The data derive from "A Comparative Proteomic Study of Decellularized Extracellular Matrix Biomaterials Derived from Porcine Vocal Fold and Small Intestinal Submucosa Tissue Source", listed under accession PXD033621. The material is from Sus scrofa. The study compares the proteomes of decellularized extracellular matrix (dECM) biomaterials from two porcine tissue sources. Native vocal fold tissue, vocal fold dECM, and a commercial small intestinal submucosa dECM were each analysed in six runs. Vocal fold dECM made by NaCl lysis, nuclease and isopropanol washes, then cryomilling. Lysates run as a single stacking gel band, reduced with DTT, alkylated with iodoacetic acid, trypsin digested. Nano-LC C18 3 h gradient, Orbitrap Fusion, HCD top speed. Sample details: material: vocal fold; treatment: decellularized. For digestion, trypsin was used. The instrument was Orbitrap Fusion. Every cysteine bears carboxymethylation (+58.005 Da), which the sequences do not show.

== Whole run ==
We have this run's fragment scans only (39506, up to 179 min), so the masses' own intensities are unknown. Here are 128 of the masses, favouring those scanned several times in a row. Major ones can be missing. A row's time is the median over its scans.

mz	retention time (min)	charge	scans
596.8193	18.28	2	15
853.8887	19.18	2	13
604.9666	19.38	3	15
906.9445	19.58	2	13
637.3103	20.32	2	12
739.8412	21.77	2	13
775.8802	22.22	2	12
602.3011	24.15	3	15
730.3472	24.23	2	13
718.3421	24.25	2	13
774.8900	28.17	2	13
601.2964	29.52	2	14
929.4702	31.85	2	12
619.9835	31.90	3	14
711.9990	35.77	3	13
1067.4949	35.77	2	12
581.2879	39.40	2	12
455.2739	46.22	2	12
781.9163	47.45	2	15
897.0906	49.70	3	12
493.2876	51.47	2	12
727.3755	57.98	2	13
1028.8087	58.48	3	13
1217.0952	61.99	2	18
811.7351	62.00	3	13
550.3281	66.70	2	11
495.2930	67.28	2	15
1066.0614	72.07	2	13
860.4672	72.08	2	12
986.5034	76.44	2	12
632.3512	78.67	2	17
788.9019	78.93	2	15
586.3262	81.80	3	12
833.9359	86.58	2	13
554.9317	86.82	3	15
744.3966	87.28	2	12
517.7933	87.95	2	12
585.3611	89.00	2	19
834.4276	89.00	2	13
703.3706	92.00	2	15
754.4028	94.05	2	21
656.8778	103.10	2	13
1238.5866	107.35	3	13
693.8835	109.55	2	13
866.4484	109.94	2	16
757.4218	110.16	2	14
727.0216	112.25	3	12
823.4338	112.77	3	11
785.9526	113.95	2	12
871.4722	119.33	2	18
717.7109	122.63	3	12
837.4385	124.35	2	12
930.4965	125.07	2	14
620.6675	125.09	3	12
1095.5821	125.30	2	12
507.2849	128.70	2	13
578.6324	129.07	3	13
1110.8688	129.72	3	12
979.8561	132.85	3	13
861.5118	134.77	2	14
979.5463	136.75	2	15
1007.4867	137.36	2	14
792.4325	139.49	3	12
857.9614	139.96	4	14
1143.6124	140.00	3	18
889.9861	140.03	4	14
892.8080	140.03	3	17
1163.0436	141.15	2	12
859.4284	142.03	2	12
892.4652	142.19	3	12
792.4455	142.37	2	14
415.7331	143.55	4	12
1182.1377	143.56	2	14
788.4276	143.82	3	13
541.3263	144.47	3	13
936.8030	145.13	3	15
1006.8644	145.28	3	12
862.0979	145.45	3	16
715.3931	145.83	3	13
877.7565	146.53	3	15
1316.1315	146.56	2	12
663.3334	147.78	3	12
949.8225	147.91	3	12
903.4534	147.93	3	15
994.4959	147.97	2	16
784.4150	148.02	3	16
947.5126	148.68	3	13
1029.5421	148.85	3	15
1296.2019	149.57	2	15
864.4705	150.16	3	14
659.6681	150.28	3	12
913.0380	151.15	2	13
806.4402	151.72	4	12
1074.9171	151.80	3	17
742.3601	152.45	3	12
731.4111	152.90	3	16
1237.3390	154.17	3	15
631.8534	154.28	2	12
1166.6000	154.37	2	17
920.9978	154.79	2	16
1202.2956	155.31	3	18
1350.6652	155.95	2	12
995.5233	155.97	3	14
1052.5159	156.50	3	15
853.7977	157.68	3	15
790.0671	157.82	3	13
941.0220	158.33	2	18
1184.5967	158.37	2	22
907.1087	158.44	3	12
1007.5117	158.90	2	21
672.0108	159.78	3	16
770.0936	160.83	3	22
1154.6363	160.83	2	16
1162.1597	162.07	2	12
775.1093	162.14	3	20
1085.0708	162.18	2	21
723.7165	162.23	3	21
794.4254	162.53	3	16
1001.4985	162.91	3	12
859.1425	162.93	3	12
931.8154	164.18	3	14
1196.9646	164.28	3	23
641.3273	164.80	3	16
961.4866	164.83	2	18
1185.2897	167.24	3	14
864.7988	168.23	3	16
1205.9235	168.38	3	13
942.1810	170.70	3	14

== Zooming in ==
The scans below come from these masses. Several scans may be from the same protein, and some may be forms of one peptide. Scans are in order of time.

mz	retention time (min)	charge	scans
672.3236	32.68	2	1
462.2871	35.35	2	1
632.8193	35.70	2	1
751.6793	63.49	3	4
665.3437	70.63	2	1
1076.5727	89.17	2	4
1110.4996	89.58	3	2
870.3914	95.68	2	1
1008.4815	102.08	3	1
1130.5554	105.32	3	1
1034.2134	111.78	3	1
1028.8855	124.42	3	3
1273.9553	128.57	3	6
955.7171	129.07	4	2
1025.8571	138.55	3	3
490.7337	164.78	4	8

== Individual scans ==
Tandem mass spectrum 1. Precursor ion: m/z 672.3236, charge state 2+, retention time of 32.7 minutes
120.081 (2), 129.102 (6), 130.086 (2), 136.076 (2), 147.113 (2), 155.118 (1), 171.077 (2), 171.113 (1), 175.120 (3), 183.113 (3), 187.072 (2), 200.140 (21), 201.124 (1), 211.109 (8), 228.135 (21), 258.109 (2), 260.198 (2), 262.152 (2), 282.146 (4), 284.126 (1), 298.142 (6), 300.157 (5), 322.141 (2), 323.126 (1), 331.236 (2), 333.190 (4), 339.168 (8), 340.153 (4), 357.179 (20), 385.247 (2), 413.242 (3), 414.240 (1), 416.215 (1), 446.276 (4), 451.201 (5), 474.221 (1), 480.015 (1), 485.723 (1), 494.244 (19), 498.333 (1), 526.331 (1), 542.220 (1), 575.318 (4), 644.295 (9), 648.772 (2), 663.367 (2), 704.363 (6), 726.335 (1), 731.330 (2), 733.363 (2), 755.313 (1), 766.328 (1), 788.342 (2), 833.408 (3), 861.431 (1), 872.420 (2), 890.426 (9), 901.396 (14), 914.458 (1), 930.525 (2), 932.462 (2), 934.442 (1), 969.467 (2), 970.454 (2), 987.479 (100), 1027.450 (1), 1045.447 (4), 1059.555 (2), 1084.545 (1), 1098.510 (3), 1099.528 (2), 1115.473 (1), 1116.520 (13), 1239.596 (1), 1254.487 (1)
Peak labels: 175.120 is y1 +R, 262.152 is y2 +S, 333.190 is y3 +A, 446.276 is y4 +L, 575.318 is y5 +E, 704.363 is y6 +E, 833.408 is y7 +E, 890.426 is y8 +G, 987.479 is y9 +P, 494.244 is y9^2, 1116.520 is y10 +E, 228.135 is b2 +NL, 357.179 is b3 +E, 872.420 is y8-H2O, 969.467 is y9-H2O, 970.454 is y9-NH3, 1098.510 is y10-H2O, 211.109 is b2-NH3, 339.168 is b3-H2O, 340.153 is b3-NH3, 200.140 is a2, 187.072 is int. GE, 284.126 is int. EPG
Best hit: NLEPGEEELASR
Confidence: 99%
From: Serine/threonine-protein phosphatase PGAM5, mitochondrial (PXMP2, A0A8D0RF27)

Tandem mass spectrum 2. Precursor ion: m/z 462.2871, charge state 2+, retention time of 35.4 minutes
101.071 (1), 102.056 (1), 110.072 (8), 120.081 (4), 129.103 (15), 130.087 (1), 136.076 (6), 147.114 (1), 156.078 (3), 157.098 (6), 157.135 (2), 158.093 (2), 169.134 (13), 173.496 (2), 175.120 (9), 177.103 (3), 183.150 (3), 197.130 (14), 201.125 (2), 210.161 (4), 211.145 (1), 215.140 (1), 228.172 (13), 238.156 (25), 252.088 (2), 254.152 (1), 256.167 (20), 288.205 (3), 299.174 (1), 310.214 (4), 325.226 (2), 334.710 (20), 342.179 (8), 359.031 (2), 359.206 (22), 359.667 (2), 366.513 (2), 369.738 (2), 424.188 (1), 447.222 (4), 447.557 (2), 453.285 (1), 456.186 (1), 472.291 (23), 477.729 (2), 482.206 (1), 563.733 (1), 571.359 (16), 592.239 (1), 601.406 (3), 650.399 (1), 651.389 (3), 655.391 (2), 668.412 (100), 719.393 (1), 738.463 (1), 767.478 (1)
Peak labels: 175.120 is y1 +R, 288.205 is y2 +L, 472.291 is y4 +SP, 571.359 is y5 +V, 668.412 is y6 +P, 334.710 is y6^2, 256.167 is b3 +AAL, 158.093 is y1-NH3, 650.399 is y6-H2O, 651.389 is y6-NH3, 238.156 is b3-H2O, 228.172 is a3, 453.285 is p-H2O^2, 169.134 is int. PV-CO, 183.150 is int. LP-CO, 197.130 is int. PV, 211.145 is int. LP, 310.214 is int. LPV
Best hit: AALPVSPLR
Confidence: 50%
Competing matches: AALVPSPLR, probability 25%
These differ by one swap of neighbours.

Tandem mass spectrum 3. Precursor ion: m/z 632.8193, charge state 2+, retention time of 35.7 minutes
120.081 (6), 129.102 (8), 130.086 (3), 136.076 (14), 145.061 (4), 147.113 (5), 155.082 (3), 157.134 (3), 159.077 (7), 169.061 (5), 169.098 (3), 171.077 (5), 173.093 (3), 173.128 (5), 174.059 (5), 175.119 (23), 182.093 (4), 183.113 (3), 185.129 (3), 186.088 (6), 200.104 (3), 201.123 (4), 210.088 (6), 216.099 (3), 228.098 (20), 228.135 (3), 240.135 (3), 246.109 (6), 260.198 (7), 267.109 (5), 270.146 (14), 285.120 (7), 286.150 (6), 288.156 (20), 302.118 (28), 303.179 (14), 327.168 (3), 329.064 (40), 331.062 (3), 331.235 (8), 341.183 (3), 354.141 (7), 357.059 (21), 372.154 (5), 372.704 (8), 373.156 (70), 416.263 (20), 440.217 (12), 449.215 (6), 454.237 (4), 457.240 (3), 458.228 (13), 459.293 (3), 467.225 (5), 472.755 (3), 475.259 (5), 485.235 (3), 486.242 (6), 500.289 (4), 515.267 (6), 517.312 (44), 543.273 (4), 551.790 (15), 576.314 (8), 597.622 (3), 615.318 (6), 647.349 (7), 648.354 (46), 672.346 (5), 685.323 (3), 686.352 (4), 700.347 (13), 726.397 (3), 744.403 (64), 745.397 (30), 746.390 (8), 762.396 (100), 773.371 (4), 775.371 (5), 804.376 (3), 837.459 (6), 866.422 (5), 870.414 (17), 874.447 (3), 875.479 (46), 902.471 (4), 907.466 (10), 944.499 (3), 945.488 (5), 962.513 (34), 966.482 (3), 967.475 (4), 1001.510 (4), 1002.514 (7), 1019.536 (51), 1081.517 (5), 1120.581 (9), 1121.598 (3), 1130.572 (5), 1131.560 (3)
Peak labels: 175.119 is y1 +R, 303.179 is y2 +Q, 416.263 is y3 +L, 517.312 is y4 +T, 648.354 is y5 +M, 762.396 is y6 +N, 875.479 is y7 +L, 962.513 is y8 +S, 1019.536 is y9 +G, 1120.581 is y10 +T, 145.061 is b2 +GS, 246.109 is b3 +T, 286.150 is y2-NH3, 500.289 is y4-NH3, 944.499 is y8-H2O, 945.488 is y8-NH3, 472.755 is y8-H2O^2, 1002.514 is y9-NH3, 551.790 is y10-H2O^2, 228.098 is b3-H2O, 285.120 is b4-H2O, 372.154 is b5-H2O, 485.235 is b6-H2O, 159.077 is int. TG, 173.128 is int. SL-CO, 183.113 is int. SL-H2O, 201.123 is int. SL, 228.135 is int. LN
Best hit: GSTGSLNMTLQR
Confidence: 99%
From: PDZ and LIM domain 5 (PDLIM5, A0A287A3D2)

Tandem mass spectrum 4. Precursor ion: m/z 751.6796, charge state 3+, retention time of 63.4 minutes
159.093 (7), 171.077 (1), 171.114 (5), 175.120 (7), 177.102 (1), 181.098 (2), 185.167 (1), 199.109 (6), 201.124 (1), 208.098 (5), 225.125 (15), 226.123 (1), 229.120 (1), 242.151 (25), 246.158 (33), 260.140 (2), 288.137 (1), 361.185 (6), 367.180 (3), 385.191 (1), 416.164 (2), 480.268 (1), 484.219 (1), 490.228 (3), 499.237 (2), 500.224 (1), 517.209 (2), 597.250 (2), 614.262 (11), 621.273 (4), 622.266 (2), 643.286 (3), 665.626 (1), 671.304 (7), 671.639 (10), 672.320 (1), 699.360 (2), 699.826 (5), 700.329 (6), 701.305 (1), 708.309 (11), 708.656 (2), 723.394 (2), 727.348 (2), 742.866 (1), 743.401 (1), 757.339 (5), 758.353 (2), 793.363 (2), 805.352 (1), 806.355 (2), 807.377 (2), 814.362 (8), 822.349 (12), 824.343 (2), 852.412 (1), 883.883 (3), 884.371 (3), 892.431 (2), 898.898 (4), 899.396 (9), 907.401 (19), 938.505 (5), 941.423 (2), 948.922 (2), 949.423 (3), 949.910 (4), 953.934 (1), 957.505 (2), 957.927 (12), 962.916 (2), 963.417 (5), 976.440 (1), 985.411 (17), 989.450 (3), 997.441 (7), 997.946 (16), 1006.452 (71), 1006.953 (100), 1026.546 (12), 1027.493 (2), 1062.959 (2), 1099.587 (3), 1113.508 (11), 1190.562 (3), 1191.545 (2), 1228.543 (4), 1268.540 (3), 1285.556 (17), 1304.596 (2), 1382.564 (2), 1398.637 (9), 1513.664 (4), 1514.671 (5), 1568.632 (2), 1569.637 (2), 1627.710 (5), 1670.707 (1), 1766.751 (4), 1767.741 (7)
Peak labels: 175.120 is y1 +R, 246.158 is y2 +A, 361.185 is y3 +D, 181.098 is y3^2, 490.228 is y4 +E, 621.273 is y5 +M, 708.309 is y6 +S, 822.349 is y7 +N, 985.411 is y8 +Y, 1113.508 is y9 +K, 1228.543 is y10 +D, 1285.556 is y11 +G, 643.286 is y11^2, 1398.637 is y12 +L, 699.826 is y12^2, 1513.664 is y13 +D, 757.339 is y13^2, 1627.710 is y14 +N, 814.362 is y14^2, 907.401 is y15^2 +W, 957.927 is y16^2 +T, 1006.452 is y17^2 +P, 671.304 is y17^3, 242.151 is b2 +LQ, 1268.540 is y11-NH3, 805.352 is y14-H2O^2, 898.898 is y15-NH3^2, 948.922 is y16-H2O^2, 949.423 is y16-NH3^2, 997.441 is y17-H2O^2, 997.946 is y17-NH3^2, 225.125 is b2-NH3, 171.114 is int. LG, 199.109 is int. PT, 201.124 is int. DL-CO, 229.120 is int. DL, 260.140 is int. TW-CO, 288.137 is int. TW, 367.180 is int. PTW-H2O, 385.191 is int. PTW, 499.237 is int. PTWN, 517.209 is int. TWND, 614.262 is int. PTWND, 727.348 is int. PTWNDL, 159.093 is imm(W), 671.639 is y17^3 13C, 700.329 is y12^2 13C, 1006.953 is y17^2 13C, 1514.671 is y13 13C
Best hit: LQPTWNDLGDKYNSMEDAR
Confidence: 99%
From: Thioredoxin domain-containing protein 5 (A0A8D1RMH6)

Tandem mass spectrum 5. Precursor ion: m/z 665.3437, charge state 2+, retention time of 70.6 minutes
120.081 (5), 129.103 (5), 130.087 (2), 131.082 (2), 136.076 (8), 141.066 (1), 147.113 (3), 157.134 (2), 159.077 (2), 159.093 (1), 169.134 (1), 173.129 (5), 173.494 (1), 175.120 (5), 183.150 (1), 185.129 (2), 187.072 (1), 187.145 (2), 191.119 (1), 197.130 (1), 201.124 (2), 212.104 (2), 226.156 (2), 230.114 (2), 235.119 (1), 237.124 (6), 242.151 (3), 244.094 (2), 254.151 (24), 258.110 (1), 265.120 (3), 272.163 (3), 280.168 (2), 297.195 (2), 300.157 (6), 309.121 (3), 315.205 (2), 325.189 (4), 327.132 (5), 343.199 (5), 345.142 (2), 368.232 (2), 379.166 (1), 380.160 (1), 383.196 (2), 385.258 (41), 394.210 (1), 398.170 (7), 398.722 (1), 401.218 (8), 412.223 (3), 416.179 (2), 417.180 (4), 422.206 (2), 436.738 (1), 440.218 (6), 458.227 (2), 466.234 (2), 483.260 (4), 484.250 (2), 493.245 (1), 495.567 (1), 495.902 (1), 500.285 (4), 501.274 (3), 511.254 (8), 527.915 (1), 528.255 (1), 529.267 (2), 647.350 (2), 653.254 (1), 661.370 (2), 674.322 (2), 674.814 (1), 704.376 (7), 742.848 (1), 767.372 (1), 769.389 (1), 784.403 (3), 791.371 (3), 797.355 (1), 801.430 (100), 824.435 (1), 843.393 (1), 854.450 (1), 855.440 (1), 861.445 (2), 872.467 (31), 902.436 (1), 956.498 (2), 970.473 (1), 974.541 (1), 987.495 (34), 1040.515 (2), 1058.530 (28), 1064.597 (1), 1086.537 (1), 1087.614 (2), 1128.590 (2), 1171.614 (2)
Peak labels: 175.120 is y1 +R, 385.258 is y3 +PL, 500.285 is y4 +D, 647.350 is y5 +F, 704.376 is y6 +G, 801.430 is y7 +P, 401.218 is y7^2, 872.467 is y8 +A, 436.738 is y8^2, 987.495 is y9 +D, 1058.530 is y10 +A, 1171.614 is y11 +I, 159.077 is b2 +GT, 272.163 is b3 +I, 343.199 is b4 +A, 458.227 is b5 +D, 529.267 is b6 +A, 368.232 is y3-NH3, 483.260 is y4-NH3, 784.403 is y7-NH3, 854.450 is y8-H2O, 855.440 is y8-NH3, 970.473 is y9-NH3, 1040.515 is y10-H2O, 141.066 is b2-H2O, 254.151 is b3-H2O, 325.189 is b4-H2O, 440.218 is b5-H2O, 511.254 is b6-H2O, 131.082 is a2, 315.205 is a4, 157.134 is int. IA-CO, 185.129 is int. IA, 187.072 is int. AD, 258.110 is int. ADA, 300.157 is int. IAD, 417.180 is int. PGFD, 120.081 is imm(F)
Best hit: GTIADAPGFDPLR
Confidence: 99%
From: Annexin (A0A480XZU6)

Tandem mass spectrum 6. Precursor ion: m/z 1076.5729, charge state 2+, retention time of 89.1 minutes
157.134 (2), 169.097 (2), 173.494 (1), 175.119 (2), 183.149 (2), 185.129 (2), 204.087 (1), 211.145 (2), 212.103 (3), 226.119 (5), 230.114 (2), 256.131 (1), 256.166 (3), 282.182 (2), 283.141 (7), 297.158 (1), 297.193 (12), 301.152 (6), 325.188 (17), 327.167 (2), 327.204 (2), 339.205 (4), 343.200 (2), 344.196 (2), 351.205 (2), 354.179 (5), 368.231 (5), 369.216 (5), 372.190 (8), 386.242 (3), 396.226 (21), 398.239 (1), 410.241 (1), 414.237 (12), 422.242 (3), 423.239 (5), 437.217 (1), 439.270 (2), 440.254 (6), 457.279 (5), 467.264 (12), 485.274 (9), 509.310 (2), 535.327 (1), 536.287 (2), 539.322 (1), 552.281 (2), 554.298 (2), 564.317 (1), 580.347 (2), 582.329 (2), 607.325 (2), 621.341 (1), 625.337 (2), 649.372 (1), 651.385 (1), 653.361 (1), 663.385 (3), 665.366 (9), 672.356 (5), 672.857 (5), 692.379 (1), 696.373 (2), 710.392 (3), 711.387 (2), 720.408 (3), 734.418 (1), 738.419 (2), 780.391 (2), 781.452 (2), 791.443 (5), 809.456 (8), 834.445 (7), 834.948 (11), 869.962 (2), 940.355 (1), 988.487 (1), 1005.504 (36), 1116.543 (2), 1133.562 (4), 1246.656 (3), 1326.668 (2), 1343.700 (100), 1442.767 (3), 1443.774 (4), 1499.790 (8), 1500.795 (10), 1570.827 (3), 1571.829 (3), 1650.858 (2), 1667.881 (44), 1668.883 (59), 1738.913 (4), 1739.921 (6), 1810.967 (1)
Peak labels: 175.119 is y1 +R, 423.239 is y3 +FT, 552.281 is y4 +E, 665.366 is y5 +L, 780.391 is y6 +D, 1005.504 is y8 +PQ, 1133.562 is y9 +Q, 1246.656 is y10 +L, 1343.700 is y11 +P, 672.356 is y11^2, 1442.767 is y12 +V, 1499.790 is y13 +G, 1570.827 is y14 +A, 1667.881 is y15 +P, 834.445 is y15^2, 1738.913 is y16 +A, 869.962 is y16^2, 185.129 is b2 +AL, 256.166 is b3 +A, 343.200 is b4 +S, 414.237 is b5 +A, 485.274 is b6 +A, 582.329 is b7 +P, 653.361 is b8 +A, 710.392 is b9 +G, 809.456 is b10 +V, 988.487 is y8-NH3, 1116.543 is y9-NH3, 1326.668 is y11-NH3, 1650.858 is y15-NH3, 325.188 is b4-H2O, 396.226 is b5-H2O, 467.264 is b6-H2O, 564.317 is b7-H2O, 692.379 is b9-H2O, 791.443 is b10-H2O, 157.134 is a2, 386.242 is a5, 457.279 is a6, 169.097 is int. AP, 183.149 is int. PL-CO, 211.145 is int. PL, 212.103 is int. ASA-H2O, 226.119 is int. QP, 230.114 is int. ASA, 297.158 is int. APAG, 301.152 is int. ASAA, 327.167 is int. SAAP, 339.205 is int. PLQ, 354.179 is int. QPQ, 422.242 is int. PAGVP, 535.327 is int. PAGVPL, 672.857 is y11^2 13C, 834.948 is y15^2 13C, 1443.774 is y12 13C, 1500.795 is y13 13C, 1571.829 is y14 13C, 1668.883 is y15 13C, 1739.921 is y16 13C
Best hit: ALASAAPAGVPLQPQDLEFTR
Confidence: 99%
From: Cytochrome b-c1 complex subunit 2, mitochondrial (A0A480ZC83)

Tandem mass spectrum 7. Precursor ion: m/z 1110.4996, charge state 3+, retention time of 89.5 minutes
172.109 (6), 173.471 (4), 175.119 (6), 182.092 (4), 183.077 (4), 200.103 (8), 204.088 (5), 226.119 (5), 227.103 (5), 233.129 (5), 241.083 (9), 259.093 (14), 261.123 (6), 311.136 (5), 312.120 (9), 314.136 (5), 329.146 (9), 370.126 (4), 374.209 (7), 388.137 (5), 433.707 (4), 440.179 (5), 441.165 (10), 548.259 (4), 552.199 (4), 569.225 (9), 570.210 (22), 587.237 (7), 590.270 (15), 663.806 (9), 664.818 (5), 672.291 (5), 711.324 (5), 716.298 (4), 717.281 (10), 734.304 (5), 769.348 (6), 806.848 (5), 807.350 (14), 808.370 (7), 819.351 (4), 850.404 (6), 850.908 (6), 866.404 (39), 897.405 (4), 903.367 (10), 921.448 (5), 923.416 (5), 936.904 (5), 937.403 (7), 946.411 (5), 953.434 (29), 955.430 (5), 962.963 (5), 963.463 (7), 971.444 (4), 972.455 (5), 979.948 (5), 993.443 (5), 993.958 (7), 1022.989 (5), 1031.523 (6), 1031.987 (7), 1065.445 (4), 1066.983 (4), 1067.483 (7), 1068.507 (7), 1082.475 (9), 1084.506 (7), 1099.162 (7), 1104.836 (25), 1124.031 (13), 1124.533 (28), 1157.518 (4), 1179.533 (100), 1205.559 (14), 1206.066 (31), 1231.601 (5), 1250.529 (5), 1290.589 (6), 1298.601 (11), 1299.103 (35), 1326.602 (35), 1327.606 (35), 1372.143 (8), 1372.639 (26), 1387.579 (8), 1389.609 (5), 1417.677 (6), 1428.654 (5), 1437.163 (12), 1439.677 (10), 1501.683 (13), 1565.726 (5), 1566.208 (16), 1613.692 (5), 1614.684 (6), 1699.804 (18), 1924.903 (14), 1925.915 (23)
Peak labels: 175.119 is y1 +R, 769.348 is y7, 866.404 is y8 +P, 433.707 is y8^2, 953.434 is y9 +S, 1082.475 is y10 +E, 1179.533 is y11 +P, 590.270 is y11^2, 1326.602 is y12 +F, 663.806 is y12^2, 1439.677 is y13 +I, 1699.804 is y15 +PY, 850.404 is y15^2, 1924.903 is y17 +PQ, 962.963 is y17^2, 1124.031 is y20^2 +GQH, 1205.559 is y21^2 +Y, 1298.601 is y22^2 +W, 1372.143 is y23^2 +F, 200.103 is b2 +QA, 329.146 is b3 +E, 587.237 is b5 +EE, 734.304 is b6 +F, 1022.989 is y18-NH3^2, 182.092 is b2-H2O, 183.077 is b2-NH3, 311.136 is b3-H2O, 312.120 is b3-NH3, 440.179 is b4-H2O, 441.165 is b4-NH3, 569.225 is b5-H2O, 570.210 is b5-NH3, 716.298 is b6-H2O, 717.281 is b6-NH3, 903.367 is b7-NH3, 1065.445 is b8-H2O, 1250.529 is b10-H2O, 1387.579 is b11-H2O, 1613.692 is b13-NH3, 806.848 is b13-H2O^2, 807.350 is b13-NH3^2, 936.904 is b15-H2O^2, 937.403 is b15-NH3^2, 993.443 is b16-H2O^2, 1066.983 is b17-H2O^2, 1067.483 is b17-NH3^2, 172.109 is a2, 1104.836 is p-NH3^3, 226.119 is int. PQ, 227.103 is int. PE, 233.129 is int. PY-CO, 241.083 is int. EE-H2O, 259.093 is int. EE, 261.123 is int. PY, 314.136 is int. PES, 370.126 is int. EEE-H2O, 374.209 is int. PYI, 388.137 is int. EEE, 850.908 is y15^2 13C, 963.463 is y17^2 13C, 1124.533 is y20^2 13C, 1206.066 is y21^2 13C, 1327.606 is y12 13C, 1372.639 is y23^2 13C, 1614.684 is b13-NH3 13C, 1925.915 is y17 13C
Best hit: QAEEEFWYGQHPQPYIFPESPGGTSYER
Confidence: 99%
From: NADH dehydrogenase [ubiquinone] 1 beta subcomplex subunit 9 (A0A8D1V2C8)

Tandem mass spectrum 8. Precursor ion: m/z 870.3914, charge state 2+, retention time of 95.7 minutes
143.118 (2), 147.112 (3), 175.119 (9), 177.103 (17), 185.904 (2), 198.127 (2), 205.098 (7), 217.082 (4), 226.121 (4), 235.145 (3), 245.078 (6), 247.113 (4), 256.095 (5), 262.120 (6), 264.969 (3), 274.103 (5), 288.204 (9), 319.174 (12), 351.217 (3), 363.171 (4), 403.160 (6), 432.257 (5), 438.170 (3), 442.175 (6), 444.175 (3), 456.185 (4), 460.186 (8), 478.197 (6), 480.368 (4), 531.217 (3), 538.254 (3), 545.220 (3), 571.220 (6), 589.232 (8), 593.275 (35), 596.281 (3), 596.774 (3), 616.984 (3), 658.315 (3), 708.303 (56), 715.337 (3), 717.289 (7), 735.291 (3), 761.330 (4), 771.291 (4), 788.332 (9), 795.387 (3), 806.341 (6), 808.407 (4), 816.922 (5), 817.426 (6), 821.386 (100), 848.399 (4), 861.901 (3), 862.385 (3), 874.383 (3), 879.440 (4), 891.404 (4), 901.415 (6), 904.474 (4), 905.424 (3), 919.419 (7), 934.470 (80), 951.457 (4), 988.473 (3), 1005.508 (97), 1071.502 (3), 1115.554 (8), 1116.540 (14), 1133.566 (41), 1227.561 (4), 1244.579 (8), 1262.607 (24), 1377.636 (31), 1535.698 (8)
Peak labels: 175.119 is y1 +R, 319.174 is y3 +GS, 432.257 is y4 +L, 593.275 is y5 +C, 708.303 is y6 +D, 821.386 is y7 +I, 934.470 is y8 +I, 1005.508 is y9 +A, 1133.566 is y10 +Q, 1262.607 is y11 +E, 1377.636 is y12 +D, 1535.698 is y14 +GT, 205.098 is b2 +GF, 262.120 is b3 +G, 363.171 is b4 +T, 478.197 is b5 +D, 735.291 is b7 +EQ, 806.341 is b8 +A, 919.419 is b9 +I, 988.473 is y9-NH3, 1115.554 is y10-H2O, 1116.540 is y10-NH3, 460.186 is b5-H2O, 589.232 is b6-H2O, 717.289 is b7-H2O, 788.332 is b8-H2O, 901.415 is b9-H2O, 177.103 is a2, 217.082 is int. TD, 245.078 is int. DE, 256.095 is int. GTD-H2O, 274.103 is int. GTD, 444.175 is int. DEQA
Best hit: GFGTDEQAIIDCLGSR
Confidence: 90%
From: Annexin (A0A480XZU6)

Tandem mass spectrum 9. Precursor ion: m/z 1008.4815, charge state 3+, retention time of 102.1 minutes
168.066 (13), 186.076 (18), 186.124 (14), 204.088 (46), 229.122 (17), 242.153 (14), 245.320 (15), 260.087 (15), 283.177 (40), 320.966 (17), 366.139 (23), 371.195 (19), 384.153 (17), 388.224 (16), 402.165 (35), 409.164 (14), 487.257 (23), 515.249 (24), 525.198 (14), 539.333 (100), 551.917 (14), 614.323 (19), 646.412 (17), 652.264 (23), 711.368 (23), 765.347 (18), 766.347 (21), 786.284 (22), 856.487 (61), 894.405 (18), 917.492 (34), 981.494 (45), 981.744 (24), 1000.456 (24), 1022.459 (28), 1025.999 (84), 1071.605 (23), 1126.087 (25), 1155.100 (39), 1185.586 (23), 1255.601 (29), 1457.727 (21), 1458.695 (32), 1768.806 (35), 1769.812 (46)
Peak labels: 539.333 is y5, 917.492 is y8 +SQY, 1768.806 is y15, 1025.999 is y18^2 +PGK, 260.087 is b3 +SGD, 402.165 is b5 +AA, 515.249 is b6 +I, 614.323 is b7 +V, 384.153 is b5-H2O, 487.257 is a6, 283.177 is int. PGK, 371.195 is int. DAAI, 1769.812 is y15 13C
Best hit: SGDAAIVEMVPGKPMCVESFSQYPPLGR
Confidence: 90%
From: a variant or close relative of Elongation factor 1-alpha (A0A8D1FLJ0)

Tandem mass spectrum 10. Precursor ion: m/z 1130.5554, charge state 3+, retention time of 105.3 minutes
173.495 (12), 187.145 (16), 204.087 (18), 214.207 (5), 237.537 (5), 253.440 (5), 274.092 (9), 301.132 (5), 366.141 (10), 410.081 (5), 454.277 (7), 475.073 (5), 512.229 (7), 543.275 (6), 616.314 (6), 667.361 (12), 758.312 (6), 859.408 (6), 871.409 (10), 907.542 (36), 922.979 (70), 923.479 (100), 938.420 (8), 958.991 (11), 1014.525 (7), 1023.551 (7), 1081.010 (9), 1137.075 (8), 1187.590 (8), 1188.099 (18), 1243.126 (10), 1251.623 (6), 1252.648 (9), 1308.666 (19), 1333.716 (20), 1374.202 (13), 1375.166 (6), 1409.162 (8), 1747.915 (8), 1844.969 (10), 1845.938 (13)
Peak labels: 907.542 is y8, 454.277 is y8^2, 1333.716 is y12, 667.361 is y12^2, 1747.915 is y16, 1844.969 is y17 +P, 922.979 is y17^2, 1137.075 is y21^2, 1187.590 is y22^2 +T, 1251.623 is y23^2 +Q, 1014.525 is y19-NH3^2, 1243.126 is y23-NH3^2, 758.312 is b6-NH3, 871.409 is b7-NH3, 187.145 is a2, 301.132 is int. NW, 923.479 is y17^2 13C, 1188.099 is y22^2 13C
Best hit: TLENWMLQTLDEAPPTSEPEAEPPRAPELK
Confidence: 60%
From: Thioredoxin domain-containing protein 5 (A0A8D1RMH6), if the peptide is right

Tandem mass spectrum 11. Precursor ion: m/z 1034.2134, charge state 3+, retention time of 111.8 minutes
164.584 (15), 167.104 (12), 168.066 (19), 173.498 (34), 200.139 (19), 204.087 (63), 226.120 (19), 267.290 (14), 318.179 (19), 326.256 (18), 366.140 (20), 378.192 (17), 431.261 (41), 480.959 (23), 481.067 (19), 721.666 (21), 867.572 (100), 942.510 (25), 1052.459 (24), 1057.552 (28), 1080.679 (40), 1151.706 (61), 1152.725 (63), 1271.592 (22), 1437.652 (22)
Peak labels: 318.179 is y3 +GNK, 431.261 is y4 +L, 867.572 is y8, 1080.679 is y10 +NV, 1151.706 is y11 +A, 942.510 is b8, 1057.552 is b9 +D
Best hit: LLESKEELDSLM[Oxidation]TDETVANVPILILGNK
Confidence: 90%
From: Small COPII coat GTPase SAR1B (SAR1B, Q5PYH3)

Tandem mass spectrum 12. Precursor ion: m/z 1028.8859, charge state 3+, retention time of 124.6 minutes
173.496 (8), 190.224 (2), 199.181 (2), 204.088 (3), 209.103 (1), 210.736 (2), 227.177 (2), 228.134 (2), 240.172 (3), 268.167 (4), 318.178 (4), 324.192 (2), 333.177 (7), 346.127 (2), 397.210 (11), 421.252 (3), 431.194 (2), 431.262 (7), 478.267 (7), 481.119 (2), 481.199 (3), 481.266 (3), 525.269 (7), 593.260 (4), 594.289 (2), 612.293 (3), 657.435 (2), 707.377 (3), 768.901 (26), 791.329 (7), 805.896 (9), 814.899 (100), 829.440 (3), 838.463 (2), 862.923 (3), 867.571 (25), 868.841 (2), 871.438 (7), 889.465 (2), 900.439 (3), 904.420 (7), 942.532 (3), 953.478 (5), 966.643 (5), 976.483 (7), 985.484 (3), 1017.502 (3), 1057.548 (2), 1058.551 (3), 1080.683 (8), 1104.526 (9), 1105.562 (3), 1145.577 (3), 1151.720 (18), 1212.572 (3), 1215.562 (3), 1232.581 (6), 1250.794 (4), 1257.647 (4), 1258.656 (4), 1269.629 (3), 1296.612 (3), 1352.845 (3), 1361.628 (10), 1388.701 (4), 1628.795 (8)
Compared with scan 11, the neutral mass is about 15.98 Da lighter. The peaks in common include scan 11's b9, y3, y4, y8, y10 and y11.
Peak labels: 318.178 is y3 +GNK, 431.262 is y4 +L, 657.435 is y6 +LI, 867.571 is y8 +PI, 966.643 is y9 +V, 1080.683 is y10 +N, 1151.720 is y11 +A, 1250.794 is y12 +V, 227.177 is b2 +LL, 829.440 is b7, 942.532 is b8 +L, 1057.548 is b9 +D, 1257.647 is b11 +SL, 1388.701 is b12 +M, 199.181 is a2, 346.127 is int. TDE, 1058.551 is b9 13C, 1258.656 is b11 13C
Best hit: LLESKEELDSLMTDETVANVPILILGNK
Confidence: 99%
From: Small COPII coat GTPase SAR1B (SAR1B, Q5PYH3)

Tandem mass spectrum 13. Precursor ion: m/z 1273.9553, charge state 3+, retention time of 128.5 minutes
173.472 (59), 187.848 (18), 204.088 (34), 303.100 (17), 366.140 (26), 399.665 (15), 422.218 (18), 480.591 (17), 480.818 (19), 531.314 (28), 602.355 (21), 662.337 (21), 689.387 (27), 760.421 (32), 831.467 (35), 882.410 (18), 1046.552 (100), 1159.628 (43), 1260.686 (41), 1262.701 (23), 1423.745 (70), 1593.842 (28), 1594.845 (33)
Peak labels: 531.314 is y5, 602.355 is y6 +A, 689.387 is y7 +S, 760.421 is y8 +A, 831.467 is y9 +A, 1046.552 is y11 +SQ, 1159.628 is y12 +I, 1260.686 is y13 +T, 1423.745 is y14 +Y, 1593.842 is y16 +GI, 422.218 is b4, 1594.845 is y16 13C
Best hit: GVHQPFDVSAFNASYSDSGLFGIYTISQAASAGDVIK
Confidence: 90%
From: Cytochrome b-c1 complex subunit 2, mitochondrial (A0A480ZC83)

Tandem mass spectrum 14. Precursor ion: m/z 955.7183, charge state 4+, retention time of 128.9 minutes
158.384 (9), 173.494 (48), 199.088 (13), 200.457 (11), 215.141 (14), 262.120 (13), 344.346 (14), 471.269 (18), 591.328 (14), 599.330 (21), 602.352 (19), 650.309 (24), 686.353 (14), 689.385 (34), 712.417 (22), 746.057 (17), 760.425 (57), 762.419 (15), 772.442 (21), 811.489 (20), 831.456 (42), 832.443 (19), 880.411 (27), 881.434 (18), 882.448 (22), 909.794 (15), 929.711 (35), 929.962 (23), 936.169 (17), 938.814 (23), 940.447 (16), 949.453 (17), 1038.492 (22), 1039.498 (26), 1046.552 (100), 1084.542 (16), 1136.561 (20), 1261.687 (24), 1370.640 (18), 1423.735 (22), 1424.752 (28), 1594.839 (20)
The same neutral mass as scan 13, at another charge and at about the same time. Recurring here: scan 13's y6, y7, y8, y9, y11 and y14.
Peak labels: 602.352 is y6, 689.385 is y7 +S, 760.425 is y8 +A, 831.456 is y9 +A, 1046.552 is y11 +SQ, 1423.735 is y14 +YTI, 1038.492 is b10, 650.309 is b12^2 +FN, 1370.640 is b13 +A, 949.453 is b9-H2O, 1039.498 is b10 13C
Best hit: GVHQPFDVSAFNASYSDSGLFGIYTISQAASAGDVIK
Confidence: 90%
From: Cytochrome b-c1 complex subunit 2, mitochondrial (A0A480ZC83)

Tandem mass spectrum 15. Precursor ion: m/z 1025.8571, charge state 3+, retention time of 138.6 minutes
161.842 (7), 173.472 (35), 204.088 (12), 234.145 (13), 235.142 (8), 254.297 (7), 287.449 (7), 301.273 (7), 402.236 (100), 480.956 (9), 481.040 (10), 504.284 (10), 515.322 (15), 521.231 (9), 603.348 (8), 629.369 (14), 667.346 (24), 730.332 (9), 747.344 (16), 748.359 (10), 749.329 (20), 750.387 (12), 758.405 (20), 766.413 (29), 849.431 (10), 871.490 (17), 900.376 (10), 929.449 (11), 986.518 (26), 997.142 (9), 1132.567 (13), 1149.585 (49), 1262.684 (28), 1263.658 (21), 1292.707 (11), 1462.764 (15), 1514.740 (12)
Peak labels: 234.145 is y2 +SK, 402.236 is y4 +PA, 515.322 is y5 +L, 629.369 is y6 +N, 758.405 is y7 +E, 871.490 is y8 +L, 986.518 is y9 +D, 1149.585 is y10 +Y, 1262.684 is y11 +L, 1462.764 is y13 +SL, 667.346 is b6, 766.413 is b7 +V, 1514.740 is b14, 1132.567 is y10-NH3, 235.142 is a2
Best hit: VYGSFLVTPESGYNVSLLYDLENLPASK
Confidence: 90%
From: Arp2/3 complex 34 kDa subunit (ARPC2, A0A4X1UM70)

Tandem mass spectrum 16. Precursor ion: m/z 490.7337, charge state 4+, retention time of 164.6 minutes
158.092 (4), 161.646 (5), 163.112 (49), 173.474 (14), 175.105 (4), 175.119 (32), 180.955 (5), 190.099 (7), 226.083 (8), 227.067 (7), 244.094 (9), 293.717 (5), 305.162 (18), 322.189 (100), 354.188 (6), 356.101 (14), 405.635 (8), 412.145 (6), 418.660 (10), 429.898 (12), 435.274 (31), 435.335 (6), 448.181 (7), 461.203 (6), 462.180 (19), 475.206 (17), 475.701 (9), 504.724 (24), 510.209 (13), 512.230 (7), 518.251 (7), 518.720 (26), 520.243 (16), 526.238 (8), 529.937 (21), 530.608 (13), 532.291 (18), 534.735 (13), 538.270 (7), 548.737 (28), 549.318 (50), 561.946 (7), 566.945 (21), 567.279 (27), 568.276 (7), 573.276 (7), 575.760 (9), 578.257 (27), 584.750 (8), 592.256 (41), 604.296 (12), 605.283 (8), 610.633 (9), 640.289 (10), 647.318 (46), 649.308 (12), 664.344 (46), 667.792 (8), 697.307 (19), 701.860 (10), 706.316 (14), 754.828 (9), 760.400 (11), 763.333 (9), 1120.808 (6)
Peak labels: none made
Best hit: none found

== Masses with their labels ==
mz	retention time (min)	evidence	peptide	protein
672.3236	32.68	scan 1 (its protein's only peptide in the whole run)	NLEPGEEELASR	PXMP2 (rests on one peptide)
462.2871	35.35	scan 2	AALPVSPLR (uncertain)	-
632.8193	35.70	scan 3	GSTGSLNMTLQR	PDLIM5
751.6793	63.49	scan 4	LQPTWNDLGDKYNSMEDAR	Thioredoxin domain-containing protein 5 (A0A8D1RMH6)
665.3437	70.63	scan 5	GTIADAPGFDPLR	Annexin (A0A480XZU6)
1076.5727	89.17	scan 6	ALASAAPAGVPLQPQDLEFTR	Cytochrome b-c1 complex subunit 2, mitochondrial (A0A480ZC83)
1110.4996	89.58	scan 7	QAEEEFWYGQHPQPYIFPESPGGTSYER	NADH dehydrogenase [ubiquinone] 1 beta subcomplex subunit 9 (A0A8D1V2C8)
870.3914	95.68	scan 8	GFGTDEQAIIDCLGSR	Annexin (A0A480XZU6)
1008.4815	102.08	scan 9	SGDAAIVEMVPGKPMCVESFSQYPPLGR	a variant or close relative of Elongation factor 1-alpha (A0A8D1FLJ0)
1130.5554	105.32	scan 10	TLENWMLQTLDEAPPTSEPEAEPPRAPELK (uncertain)	Thioredoxin domain-containing protein 5 (A0A8D1RMH6), if the peptide is right
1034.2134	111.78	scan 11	LLESKEELDSLM[Oxidation]TDETVANVPILILGNK	SAR1B
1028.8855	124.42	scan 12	LLESKEELDSLMTDETVANVPILILGNK	SAR1B
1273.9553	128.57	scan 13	GVHQPFDVSAFNASYSDSGLFGIYTISQAASAGDVIK	Cytochrome b-c1 complex subunit 2, mitochondrial (A0A480ZC83)
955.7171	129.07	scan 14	GVHQPFDVSAFNASYSDSGLFGIYTISQAASAGDVIK	Cytochrome b-c1 complex subunit 2, mitochondrial (A0A480ZC83)
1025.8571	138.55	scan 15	VYGSFLVTPESGYNVSLLYDLENLPASK	ARPC2
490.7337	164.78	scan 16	unknown	-

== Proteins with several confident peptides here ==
- Scans 5 and 8: 2 peptides of Annexin (A0A480XZU6). These scans cover residues 271-283 and 294-309 of its 584 residues.
- Scans 6, 13 and 14: 2 peptides of Cytochrome b-c1 complex subunit 2, mitochondrial (A0A480ZC83). These scans cover residues 25-45 and 319-355 of its 456 residues.